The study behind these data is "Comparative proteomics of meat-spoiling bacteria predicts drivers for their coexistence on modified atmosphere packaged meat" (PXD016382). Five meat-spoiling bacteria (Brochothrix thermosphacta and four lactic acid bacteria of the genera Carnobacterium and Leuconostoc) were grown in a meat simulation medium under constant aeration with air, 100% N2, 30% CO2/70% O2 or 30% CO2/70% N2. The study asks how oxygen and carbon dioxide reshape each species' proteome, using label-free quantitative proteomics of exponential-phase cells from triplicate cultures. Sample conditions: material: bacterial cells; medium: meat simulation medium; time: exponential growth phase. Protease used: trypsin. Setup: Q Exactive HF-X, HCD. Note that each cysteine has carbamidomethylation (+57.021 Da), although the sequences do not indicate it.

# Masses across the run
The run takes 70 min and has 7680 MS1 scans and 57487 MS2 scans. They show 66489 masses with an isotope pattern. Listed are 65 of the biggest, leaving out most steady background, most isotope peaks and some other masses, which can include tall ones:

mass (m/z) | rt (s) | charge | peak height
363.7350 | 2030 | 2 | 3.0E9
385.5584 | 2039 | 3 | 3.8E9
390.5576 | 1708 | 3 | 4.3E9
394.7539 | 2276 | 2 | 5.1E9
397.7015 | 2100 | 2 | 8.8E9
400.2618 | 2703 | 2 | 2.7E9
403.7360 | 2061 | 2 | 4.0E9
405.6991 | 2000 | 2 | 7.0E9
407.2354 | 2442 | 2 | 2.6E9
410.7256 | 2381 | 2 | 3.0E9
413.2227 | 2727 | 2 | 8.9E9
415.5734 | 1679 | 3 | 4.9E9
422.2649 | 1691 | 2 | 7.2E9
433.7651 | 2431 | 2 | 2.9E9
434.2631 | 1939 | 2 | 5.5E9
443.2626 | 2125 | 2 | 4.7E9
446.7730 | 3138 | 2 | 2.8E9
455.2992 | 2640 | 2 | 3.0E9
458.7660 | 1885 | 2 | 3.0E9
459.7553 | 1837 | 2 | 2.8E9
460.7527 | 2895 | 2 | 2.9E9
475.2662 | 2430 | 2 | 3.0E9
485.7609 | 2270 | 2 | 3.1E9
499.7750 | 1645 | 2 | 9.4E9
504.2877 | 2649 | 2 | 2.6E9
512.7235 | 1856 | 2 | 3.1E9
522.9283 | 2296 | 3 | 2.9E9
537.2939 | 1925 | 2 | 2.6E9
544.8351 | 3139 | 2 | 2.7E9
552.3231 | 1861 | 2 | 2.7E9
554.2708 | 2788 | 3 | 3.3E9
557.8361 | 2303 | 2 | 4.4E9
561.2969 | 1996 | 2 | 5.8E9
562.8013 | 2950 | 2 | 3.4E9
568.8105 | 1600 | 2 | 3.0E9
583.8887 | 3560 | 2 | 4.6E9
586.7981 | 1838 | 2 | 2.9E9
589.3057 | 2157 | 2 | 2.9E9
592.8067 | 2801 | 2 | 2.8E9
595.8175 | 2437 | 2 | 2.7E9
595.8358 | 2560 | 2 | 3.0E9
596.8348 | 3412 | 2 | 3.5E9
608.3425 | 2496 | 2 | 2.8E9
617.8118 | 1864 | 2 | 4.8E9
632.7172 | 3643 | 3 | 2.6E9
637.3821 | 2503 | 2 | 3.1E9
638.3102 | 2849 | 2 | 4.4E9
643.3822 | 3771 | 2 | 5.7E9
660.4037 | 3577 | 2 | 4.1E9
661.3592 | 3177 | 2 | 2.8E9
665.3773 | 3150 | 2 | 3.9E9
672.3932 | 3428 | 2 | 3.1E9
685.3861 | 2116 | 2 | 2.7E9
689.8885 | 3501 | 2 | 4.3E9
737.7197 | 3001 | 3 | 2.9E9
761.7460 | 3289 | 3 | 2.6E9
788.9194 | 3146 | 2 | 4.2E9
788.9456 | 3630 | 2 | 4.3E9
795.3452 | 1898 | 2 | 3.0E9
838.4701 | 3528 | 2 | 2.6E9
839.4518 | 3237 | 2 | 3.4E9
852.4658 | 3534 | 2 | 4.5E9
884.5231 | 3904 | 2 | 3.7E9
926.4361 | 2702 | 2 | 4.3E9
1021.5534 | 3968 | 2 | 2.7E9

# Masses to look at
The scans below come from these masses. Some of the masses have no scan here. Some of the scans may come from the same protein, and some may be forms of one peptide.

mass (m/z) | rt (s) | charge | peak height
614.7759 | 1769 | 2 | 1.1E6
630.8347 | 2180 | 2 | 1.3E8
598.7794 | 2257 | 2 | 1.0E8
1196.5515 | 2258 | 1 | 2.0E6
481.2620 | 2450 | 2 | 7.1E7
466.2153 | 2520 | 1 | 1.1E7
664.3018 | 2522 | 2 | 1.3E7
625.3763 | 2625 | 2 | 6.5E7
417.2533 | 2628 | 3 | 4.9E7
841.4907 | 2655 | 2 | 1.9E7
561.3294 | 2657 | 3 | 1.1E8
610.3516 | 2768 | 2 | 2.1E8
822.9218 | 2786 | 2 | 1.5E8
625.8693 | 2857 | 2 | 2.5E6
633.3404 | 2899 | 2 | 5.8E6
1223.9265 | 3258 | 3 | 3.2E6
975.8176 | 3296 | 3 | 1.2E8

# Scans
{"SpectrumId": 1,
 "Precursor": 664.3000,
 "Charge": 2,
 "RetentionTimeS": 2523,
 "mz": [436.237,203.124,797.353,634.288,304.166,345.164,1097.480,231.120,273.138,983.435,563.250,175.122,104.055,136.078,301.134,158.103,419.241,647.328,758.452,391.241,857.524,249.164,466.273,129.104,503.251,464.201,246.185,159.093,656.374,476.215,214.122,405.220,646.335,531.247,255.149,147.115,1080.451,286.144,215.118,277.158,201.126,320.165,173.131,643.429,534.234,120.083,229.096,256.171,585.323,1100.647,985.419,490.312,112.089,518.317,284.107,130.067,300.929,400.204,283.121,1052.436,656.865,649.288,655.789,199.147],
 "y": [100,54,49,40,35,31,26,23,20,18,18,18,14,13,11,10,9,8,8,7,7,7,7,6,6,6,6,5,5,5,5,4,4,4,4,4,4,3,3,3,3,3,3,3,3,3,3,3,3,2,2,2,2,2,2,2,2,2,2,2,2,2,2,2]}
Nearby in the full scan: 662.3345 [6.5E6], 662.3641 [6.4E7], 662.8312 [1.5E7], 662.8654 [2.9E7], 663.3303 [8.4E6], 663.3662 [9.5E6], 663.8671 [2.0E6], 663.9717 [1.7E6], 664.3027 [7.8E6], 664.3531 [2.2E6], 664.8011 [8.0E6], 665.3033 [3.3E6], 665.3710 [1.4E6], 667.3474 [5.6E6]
Possible sequences:
  MVNWYASGDER (high)
Fragment assignments: 175.122 y1, 304.166 y2, 476.215 y4, 563.250 y5, 634.288 y6, 797.353 y7, 983.435 y8, 1097.480 y9, 231.120 b2, 345.164 b3, 531.247 b4, 1080.451 y9-17, 203.124 a2, 503.251 a4, 655.789 precursor-17^2, 214.122 internal VN, 273.138 internal NW-28, 301.134 internal NW, 400.204 internal VNW, 464.201 internal NWY, 104.055 immonium M, 112.089 immonium R-17, 136.078 immonium Y, 159.093 immonium W

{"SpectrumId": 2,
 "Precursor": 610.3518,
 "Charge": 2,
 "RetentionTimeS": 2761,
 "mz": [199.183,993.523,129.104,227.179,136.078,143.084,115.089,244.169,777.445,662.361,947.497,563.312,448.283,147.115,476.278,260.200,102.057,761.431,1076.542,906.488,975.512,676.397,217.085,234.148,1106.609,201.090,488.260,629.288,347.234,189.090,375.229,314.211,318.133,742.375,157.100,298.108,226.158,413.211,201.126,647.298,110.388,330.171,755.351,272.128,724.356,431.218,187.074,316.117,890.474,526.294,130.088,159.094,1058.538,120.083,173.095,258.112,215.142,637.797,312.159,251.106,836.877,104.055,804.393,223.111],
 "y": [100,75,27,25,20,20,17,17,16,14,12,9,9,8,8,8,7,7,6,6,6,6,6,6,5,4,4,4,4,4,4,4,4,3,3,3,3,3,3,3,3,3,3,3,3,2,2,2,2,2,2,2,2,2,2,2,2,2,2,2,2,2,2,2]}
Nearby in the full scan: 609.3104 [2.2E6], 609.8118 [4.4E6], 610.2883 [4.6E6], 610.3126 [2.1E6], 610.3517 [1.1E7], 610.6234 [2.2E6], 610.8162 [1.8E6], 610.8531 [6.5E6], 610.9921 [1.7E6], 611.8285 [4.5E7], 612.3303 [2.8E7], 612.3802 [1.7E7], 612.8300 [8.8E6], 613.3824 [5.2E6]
Possible sequences:
  LISETIDTLSK (high)
Fragment assignments: 147.115 y1, 234.148 y2, 347.234 y3, 448.283 y4, 563.312 y5, 676.397 y6, 777.445 y7, 906.488 y8, 993.523 y9, 1106.609 y10, 227.179 b2, 314.211 b3, 129.104 y1-18, 130.088 y1-17, 975.512 y9-18, 488.260 y9-18^2, 526.294 b5-18, 199.183 a2, 189.090 internal SE-28, 201.126 internal IS, 215.142 internal TI, 217.085 internal SE, 312.159 internal ISE-18, 318.133 internal SET, 330.171 internal ISE, 431.218 internal ISET, 102.057 immonium E
Likely also present: AAEGEVWTDLK, 2+, precursor 609.81. Ions: 143.084 b2, 260.200 y2, 272.128 b3, 375.229 y3, 476.278 y4, 662.361 y5, 761.431 y6, 890.474 y7, 947.497 y8, 1076.542 y9

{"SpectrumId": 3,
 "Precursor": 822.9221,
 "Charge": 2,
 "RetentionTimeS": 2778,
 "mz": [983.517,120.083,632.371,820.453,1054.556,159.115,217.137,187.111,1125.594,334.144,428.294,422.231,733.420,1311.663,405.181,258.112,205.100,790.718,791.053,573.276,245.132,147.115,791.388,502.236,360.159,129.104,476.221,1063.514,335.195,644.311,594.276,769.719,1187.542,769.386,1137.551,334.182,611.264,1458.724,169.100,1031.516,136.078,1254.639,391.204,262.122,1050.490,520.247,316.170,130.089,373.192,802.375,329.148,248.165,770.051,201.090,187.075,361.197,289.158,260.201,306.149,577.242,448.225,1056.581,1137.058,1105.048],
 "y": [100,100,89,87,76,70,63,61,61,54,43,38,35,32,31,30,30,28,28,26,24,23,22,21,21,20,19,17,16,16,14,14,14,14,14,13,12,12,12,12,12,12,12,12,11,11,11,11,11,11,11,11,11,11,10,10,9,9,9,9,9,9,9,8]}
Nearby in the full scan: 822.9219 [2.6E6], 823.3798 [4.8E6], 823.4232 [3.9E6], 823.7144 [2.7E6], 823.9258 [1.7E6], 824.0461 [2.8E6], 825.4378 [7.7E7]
Possible sequences:
  SVFGEAAYSTPISSTK (high)
Fragment assignments: 147.115 y1, 248.165 y2, 335.195 y3, 422.231 y4, 632.371 y6, 733.420 y7, 820.453 y8, 983.517 y9, 1054.556 y10, 1125.594 y11, 1254.639 y12, 1311.663 y13, 1458.724 y14, 187.111 b2, 334.182 b3, 391.204 b4, 520.247 b5, 129.104 y1-18, 130.089 y1-17, 169.100 b2-18, 316.170 b3-18, 373.192 b4-18, 502.236 b5-18, 573.276 b6-18, 644.311 b7-18, 159.115 a2, 187.075 internal GE, 201.090 internal EA, 205.100 internal FG, 258.112 internal GEA, 306.149 internal AAY, 329.148 internal GEAA, 334.144 internal FGE, 405.181 internal FGEA, 120.083 immonium F, 136.078 immonium Y

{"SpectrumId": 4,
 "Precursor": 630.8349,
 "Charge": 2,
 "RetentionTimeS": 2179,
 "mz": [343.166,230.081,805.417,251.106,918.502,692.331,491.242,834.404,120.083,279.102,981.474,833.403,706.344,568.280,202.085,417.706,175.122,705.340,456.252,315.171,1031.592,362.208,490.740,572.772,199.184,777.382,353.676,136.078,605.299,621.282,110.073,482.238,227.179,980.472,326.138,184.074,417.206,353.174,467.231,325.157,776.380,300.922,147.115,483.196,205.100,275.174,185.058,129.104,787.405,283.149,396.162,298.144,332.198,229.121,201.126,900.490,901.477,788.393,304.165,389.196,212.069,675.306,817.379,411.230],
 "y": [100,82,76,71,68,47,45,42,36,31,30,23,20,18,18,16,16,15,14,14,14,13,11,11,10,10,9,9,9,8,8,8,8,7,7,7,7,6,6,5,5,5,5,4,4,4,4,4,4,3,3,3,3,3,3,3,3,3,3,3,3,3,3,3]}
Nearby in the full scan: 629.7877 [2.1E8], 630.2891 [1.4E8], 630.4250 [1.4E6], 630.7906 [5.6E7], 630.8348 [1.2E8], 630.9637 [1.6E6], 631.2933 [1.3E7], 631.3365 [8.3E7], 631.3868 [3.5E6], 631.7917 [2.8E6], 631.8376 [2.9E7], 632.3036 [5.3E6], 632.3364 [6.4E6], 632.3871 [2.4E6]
Possible sequences:
  NDIILSNESQK (high)
Fragment assignments: 147.115 y1, 275.174 y2, 362.208 y3, 605.299 y5, 692.331 y6, 805.417 y7, 918.502 y8, 1031.592 y9, 230.081 b2, 343.166 b3, 456.252 b4, 129.104 y1-18, 675.306 y6-17, 787.405 y7-18, 788.393 y7-17, 900.490 y8-18, 901.477 y8-17, 212.069 b2-18, 325.157 b3-18, 326.138 b3-17, 202.085 a2, 315.171 a3, 199.184 internal II-28, 201.126 internal LS, 227.179 internal II, 229.121 internal DI
Likely also present: DYFGAHTYER, 2+, precursor 629.79. Ions: 175.122 y1, 279.102 b2, 304.165 y2, 467.231 y3, 483.196 b4, 568.280 y4, 705.340 y5, 776.380 y6, 833.403 y7, 980.472 y8

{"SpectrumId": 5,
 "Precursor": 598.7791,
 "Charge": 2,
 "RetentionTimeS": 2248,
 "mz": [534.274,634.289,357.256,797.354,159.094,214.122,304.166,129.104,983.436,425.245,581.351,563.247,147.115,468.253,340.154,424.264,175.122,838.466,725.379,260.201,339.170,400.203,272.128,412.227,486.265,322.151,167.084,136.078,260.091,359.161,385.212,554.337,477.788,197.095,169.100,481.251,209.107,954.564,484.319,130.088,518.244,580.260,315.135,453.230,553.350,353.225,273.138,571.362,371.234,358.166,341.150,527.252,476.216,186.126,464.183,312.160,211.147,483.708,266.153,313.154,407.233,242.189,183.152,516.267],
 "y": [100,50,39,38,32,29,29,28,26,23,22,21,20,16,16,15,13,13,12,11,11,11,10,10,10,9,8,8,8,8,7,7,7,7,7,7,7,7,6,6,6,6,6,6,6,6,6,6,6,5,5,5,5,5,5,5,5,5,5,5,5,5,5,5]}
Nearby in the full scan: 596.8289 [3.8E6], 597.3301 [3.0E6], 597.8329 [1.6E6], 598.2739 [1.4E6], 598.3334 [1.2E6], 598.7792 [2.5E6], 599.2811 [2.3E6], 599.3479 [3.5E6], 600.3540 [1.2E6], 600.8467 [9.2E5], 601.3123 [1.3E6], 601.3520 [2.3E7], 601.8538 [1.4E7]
Relative to scan 1, this peptide measures about 131.04 Da lighter. Recurring here: scan 1's y1, y2, y4, y5, y6, y7 and y8. Shifted by that mass: scan 1's b3 to 214.122 (b2 here), b4 to 400.203 (b3 here).
Possible sequences:
  VNWYASGDER (high)
Fragment assignments: 175.122 y1, 304.166 y2, 476.216 y4, 563.247 y5, 634.289 y6, 797.354 y7, 983.436 y8, 214.122 b2, 400.203 b3, 483.708 y8-17^2, 197.095 b2-17, 186.126 a2, 260.091 internal SGD, 136.078 immonium Y, 159.094 immonium W

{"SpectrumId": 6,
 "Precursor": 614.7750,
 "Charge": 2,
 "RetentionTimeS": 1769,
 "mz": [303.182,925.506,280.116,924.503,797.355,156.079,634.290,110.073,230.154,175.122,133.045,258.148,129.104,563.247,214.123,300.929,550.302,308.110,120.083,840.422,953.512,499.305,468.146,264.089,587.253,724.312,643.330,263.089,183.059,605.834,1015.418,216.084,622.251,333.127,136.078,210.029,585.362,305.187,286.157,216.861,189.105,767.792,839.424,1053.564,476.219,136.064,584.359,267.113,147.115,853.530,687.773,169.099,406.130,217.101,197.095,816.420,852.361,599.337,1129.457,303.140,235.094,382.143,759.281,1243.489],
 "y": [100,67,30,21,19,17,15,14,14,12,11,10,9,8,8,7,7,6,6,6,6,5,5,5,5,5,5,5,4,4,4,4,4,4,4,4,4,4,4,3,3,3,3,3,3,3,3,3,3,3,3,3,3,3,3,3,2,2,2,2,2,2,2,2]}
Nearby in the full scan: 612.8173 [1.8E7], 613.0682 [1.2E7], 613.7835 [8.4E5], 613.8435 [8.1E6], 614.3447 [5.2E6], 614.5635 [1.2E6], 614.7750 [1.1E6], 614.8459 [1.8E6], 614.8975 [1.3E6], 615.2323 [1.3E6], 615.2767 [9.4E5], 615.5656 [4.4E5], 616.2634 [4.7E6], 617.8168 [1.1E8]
Possible sequences:
  VNW(+31.99)YASGDER (low)
Fragment assignments: 175.122 y1, 476.219 y4, 563.247 y5, 634.290 y6, 797.355 y7, 1015.418 y8, 1129.457 y9, 214.123 b2, 286.157 y2-18, 197.095 b2-17, 136.078 immonium Y

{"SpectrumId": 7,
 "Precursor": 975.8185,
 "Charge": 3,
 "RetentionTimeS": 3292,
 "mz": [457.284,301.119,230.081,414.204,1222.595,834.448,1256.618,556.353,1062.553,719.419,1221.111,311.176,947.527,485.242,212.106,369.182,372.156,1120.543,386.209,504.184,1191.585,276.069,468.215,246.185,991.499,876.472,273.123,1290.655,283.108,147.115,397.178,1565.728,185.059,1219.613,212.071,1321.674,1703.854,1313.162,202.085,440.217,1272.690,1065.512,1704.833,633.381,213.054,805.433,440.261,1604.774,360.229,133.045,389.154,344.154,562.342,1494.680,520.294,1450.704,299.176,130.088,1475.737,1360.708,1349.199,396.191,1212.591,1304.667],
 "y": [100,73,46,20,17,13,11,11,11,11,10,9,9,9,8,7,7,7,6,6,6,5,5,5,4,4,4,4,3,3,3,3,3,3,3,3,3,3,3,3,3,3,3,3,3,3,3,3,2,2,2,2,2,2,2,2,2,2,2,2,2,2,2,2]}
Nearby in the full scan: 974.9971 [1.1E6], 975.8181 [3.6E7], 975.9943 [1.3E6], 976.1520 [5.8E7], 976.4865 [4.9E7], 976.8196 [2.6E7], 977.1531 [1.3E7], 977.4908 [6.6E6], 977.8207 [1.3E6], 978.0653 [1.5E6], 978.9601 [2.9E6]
Possible sequences:
  DNAIAPTIHLNEADEVCDLDYVPNVK (high)
Fragment assignments: 147.115 y1, 246.185 y2, 360.229 y3, 457.284 y4, 556.353 y5, 719.419 y6, 834.448 y7, 947.527 y8, 1062.553 y9, 1222.595 y10, 1321.674 y11, 1450.704 y12, 1565.728 y13, 1065.512 y18^2, 1221.111 y21^2, 1256.618 y22^2, 1313.162 y23^2, 230.081 b2, 301.119 b3, 414.204 b4, 485.242 b5, 1360.708 b13, 1475.737 b14, 1604.774 b15, 1703.854 b16, 130.088 y1-17, 440.261 y4-17, 1212.591 y21-17^2, 212.071 b2-18, 213.054 b2-17, 283.108 b3-18, 396.191 b4-18, 397.178 b4-17, 468.215 b5-17, 202.085 a2, 273.123 a3, 386.209 a4, 212.106 internal PN, 276.069 internal CD, 299.176 internal NAI, 311.176 internal VPN, 389.154 internal EVC, 504.184 internal DEVC, 562.342 internal PTIHL, 133.045 immonium C(cam)

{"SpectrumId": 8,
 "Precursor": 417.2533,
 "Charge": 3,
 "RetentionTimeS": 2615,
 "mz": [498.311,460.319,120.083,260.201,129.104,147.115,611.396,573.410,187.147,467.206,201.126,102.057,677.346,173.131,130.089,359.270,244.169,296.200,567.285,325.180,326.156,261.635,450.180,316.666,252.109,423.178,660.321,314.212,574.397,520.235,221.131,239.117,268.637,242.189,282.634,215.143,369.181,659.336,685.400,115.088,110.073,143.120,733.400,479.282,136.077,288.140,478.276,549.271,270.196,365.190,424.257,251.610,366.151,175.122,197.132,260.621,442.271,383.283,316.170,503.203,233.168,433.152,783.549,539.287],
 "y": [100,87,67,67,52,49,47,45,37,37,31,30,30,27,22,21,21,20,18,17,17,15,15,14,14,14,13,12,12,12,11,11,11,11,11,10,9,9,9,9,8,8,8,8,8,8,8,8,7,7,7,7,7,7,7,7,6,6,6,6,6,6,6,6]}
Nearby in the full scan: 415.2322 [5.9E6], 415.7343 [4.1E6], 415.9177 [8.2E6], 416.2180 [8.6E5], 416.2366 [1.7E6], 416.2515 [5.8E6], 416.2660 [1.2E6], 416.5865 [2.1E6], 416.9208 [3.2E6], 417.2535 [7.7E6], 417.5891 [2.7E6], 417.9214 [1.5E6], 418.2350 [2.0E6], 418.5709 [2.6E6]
Possible sequences:
  NNHTPLITVLK (high)
Fragment assignments: 147.115 y1, 260.201 y2, 359.270 y3, 460.319 y4, 573.410 y5, 783.549 y7, 467.206 b4, 282.634 b5^2, 677.346 b6, 129.104 y1-18, 130.089 y1-17, 242.189 y2-18, 450.180 b4-17, 659.336 b6-18, 660.321 b6-17, 296.200 internal ITV-18, 314.212 internal ITV, 110.073 immonium H

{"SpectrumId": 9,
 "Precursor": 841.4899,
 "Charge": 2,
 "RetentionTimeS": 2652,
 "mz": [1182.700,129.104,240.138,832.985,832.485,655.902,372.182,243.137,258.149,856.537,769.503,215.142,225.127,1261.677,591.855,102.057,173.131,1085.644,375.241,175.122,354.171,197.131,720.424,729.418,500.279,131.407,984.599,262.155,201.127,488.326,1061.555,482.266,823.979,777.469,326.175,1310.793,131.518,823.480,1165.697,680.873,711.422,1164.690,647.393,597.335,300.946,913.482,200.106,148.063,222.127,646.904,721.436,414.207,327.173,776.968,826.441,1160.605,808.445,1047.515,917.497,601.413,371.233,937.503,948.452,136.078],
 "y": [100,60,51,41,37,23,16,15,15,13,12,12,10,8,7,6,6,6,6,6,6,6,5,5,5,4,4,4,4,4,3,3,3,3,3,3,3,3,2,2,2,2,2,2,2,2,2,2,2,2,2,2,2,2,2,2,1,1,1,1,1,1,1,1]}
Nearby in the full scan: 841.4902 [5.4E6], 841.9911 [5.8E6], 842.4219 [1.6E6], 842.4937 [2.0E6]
Possible sequences:
  ELEKPTQSPALILSR (high)
Fragment assignments: 175.122 y1, 262.155 y2, 375.241 y3, 488.326 y4, 601.413 y5, 769.503 y7, 856.537 y8, 984.599 y9, 1085.644 y10, 1182.700 y11, 591.855 y11^2, 1310.793 y12, 655.902 y12^2, 720.424 y13^2, 776.968 y14^2, 243.137 b2, 372.182 b3, 500.279 b4, 597.335 b5, 826.441 b7, 913.482 b8, 1164.690 y11-18, 647.393 y12-17^2, 711.422 y13-18^2, 225.127 b2-18, 354.171 b3-18, 482.266 b4-18, 102.057 a1, 215.142 a2, 832.485 precursor-18^2, 173.131 internal LS-28, 201.127 internal LS, 240.138 internal EK-18, 258.149 internal EK, 327.173 internal PTQ, 371.233 internal LEK, 414.207 internal PTQS, 777.469 y14^2 isotope, 832.985 precursor-18^2 isotope, 1165.697 y11-18 isotope

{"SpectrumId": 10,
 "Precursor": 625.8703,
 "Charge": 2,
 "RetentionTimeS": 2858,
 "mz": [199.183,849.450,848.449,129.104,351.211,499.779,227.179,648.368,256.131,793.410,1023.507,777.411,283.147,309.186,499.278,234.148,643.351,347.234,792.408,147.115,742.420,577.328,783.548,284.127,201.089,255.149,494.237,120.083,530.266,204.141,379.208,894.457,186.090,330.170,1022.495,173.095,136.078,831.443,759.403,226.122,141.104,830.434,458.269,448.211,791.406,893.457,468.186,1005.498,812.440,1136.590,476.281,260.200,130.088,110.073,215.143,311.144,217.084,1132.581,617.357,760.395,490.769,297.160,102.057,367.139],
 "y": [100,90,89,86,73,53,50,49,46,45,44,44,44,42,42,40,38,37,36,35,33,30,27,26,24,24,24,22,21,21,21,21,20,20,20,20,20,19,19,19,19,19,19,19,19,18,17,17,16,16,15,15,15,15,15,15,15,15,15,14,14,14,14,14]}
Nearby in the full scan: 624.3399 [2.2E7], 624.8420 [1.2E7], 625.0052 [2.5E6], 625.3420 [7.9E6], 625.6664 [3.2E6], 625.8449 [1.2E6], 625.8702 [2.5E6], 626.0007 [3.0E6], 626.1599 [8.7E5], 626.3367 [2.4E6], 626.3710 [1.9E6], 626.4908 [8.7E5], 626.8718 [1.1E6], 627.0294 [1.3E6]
Possible sequences:
  N(+0.98)NHTPLITVLK (very low)
  NN(+0.98)HTPLITVLK (very low)
Fragment assignments under the best match: 147.115 y1, 260.200 y2, 783.548 y7, 367.139 b3, 468.186 b4, 791.406 b7, 129.104 y1-18, 130.088 y1-17, 617.357 precursor-17^2, 110.073 immonium H

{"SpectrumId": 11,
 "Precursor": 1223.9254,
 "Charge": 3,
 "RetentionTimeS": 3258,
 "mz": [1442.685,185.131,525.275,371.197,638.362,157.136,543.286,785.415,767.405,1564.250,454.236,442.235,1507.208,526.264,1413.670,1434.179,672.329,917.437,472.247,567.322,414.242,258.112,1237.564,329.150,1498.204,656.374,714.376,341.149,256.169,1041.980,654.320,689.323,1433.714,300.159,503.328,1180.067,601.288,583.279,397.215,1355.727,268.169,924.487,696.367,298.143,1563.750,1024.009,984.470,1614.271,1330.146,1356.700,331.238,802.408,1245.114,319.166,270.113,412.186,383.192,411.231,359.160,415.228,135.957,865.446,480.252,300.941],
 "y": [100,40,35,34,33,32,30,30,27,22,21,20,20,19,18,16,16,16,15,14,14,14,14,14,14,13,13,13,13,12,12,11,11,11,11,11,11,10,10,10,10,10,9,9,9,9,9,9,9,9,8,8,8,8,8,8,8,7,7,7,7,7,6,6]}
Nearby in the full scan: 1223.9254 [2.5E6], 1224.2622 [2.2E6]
Possible sequences:
  ALADATLEPEAIDYIN(+0.98)AHGTSTPYNDEYETAAIK picked at isotope +1 (fairly high)
Fragment assignments: 331.238 y3, 503.328 y5, 924.487 y8, 1413.670 y12, 984.470 y18^2, 1041.980 y19^2, 1180.067 y21^2, 1237.564 y22^2, 1442.685 y26^2, 1507.208 y27^2, 1563.750 y28^2, 1614.271 y29^2, 185.131 b2, 256.169 b3, 371.197 b4, 442.235 b5, 543.286 b6, 656.374 b7, 785.415 b8, 454.236 y8-17^2, 1434.179 y26-17^2, 1498.204 y27-18^2, 525.275 b6-18, 638.362 b7-18, 767.405 b8-18, 157.136 a2, 414.242 a5, 258.112 internal ADA, 298.143 internal PEA, 300.159 internal LAD, 359.160 internal ADAT, 411.231 internal PEAI, 689.323 internal PEAIDY, 1564.250 y28^2 isotope

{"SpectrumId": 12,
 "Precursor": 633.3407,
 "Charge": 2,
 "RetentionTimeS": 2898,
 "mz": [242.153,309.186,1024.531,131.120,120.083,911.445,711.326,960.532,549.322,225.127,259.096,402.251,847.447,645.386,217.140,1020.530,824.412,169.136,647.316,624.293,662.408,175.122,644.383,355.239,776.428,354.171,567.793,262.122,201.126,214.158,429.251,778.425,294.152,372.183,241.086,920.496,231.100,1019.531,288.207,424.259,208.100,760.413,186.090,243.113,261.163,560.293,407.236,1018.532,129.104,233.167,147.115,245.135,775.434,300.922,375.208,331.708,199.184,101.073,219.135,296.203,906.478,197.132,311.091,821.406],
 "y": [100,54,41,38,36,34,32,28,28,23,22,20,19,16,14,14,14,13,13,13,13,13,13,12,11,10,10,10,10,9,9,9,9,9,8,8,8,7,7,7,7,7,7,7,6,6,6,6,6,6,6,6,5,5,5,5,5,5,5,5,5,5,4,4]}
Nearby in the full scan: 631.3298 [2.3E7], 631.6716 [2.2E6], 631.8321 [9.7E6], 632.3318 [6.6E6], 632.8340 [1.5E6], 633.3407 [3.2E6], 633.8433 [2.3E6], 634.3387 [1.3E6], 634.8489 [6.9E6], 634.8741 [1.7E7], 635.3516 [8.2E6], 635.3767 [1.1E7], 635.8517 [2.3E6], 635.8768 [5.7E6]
Possible sequences:
  LQLSISGCLM(+15.99)K (high)
Fragment assignments: 147.115 y1, 294.152 y2, 407.236 y3, 624.293 y5, 711.326 y6, 824.412 y7, 911.445 y8, 1024.531 y9, 242.153 b2, 355.239 b3, 129.104 y1-18, 560.293 y5-64, 760.413 y7-64, 847.447 y8-64, 960.532 y9-64, 567.793 y10-18^2, 225.127 b2-17, 424.259 b4-18, 214.158 a2, 101.073 immonium Q

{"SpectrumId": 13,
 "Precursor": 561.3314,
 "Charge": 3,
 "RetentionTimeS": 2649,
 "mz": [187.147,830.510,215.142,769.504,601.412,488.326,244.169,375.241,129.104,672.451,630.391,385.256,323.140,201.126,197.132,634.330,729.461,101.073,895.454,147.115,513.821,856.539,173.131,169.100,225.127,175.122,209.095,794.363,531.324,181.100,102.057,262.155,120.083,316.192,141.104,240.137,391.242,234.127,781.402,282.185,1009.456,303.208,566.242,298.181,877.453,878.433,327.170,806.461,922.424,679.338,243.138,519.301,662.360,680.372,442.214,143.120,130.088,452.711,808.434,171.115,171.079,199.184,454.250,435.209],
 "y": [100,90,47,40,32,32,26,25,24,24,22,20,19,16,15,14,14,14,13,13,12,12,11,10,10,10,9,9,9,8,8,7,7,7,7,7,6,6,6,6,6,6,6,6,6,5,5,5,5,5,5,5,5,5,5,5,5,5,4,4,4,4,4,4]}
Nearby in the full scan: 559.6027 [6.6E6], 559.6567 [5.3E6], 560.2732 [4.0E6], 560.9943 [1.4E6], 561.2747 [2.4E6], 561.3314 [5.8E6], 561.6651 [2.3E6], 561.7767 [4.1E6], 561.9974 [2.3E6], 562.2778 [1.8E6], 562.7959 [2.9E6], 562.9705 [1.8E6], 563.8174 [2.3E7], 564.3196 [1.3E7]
Same neutral mass as scan 9, at another charge and at about the same time. Recurring here: scan 9's b2, y1, y2, y3, y4, y5, y7 and y8.
Possible sequences:
  ELEKPTQSPALILSR (high)
Fragment assignments: 175.122 y1, 262.155 y2, 375.241 y3, 488.326 y4, 601.412 y5, 672.451 y6, 769.504 y7, 385.256 y7^2, 856.539 y8, 243.138 b2, 225.127 b2-18, 680.372 b6-18, 808.434 b7-18, 102.057 a1, 215.142 a2, 282.185 internal PAL, 327.170 internal PTQ, 101.073 immonium Q

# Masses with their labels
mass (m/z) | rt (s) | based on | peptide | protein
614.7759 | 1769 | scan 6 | VNW(+31.99)YASGDER (only a guess) | Bacteriocin immunity protein (A0A2X0S7H9), if the peptide is right
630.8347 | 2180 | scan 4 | NDIILSNESQK | Bacteriocin immunity protein (A0A2X0S7H9)
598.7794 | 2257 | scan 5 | VNWYASGDER | Bacteriocin immunity protein (A0A2X0S7H9)
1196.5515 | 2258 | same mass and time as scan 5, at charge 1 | VNWYASGDER | Bacteriocin immunity protein (A0A2X0S7H9)
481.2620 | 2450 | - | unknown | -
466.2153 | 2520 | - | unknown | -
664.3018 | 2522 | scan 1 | MVNWYASGDER | Bacteriocin immunity protein (A0A2X0S7H9)
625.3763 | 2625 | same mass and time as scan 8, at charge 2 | NNHTPLITVLK | Bacteriocin immunity protein (A0A2X0S7H9)
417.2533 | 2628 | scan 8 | NNHTPLITVLK | Bacteriocin immunity protein (A0A2X0S7H9)
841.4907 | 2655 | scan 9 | ELEKPTQSPALILSR | Bacteriocin immunity protein (A0A2X0S7H9)
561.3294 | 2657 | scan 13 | ELEKPTQSPALILSR | Bacteriocin immunity protein (A0A2X0S7H9)
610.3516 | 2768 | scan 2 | LISETIDTLSK | Bacteriocin immunity protein (A0A2X0S7H9)
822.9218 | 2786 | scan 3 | SVFGEAAYSTPISSTK | fabF
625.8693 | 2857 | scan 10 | N(+0.98)NHTPLITVLK (only a guess) | Bacteriocin immunity protein (A0A2X0S7H9), if the peptide is right
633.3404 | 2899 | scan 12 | LQLSISGCLM(+15.99)K | Bacteriocin immunity protein (A0A2X0S7H9)
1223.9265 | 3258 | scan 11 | ALADATLEPEAIDYIN(+0.98)AHGTSTPYNDEYETAAIK picked at isotope +1 | fabF
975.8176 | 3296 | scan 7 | DNAIAPTIHLNEADEVCDLDYVPNVK | fabF

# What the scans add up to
- Scans 1, 2, 4, 5, 8, 9, 12 and 13: 7 peptides of Bacteriocin immunity protein (BTBSAS_260014, A0A2X0S7H9). These scans cover residues 1-11, 18-39 and 44-80 of its 95 residues. Scans 6 and 10 may belong here too.
- Scans 3, 7 and 11: 3 peptides of 3-oxoacyl-[acyl-carrier-protein] synthase 2 (fabF, A0A1D2KUI8). These scans cover residues 285-334 and 358-383 of its 412 residues.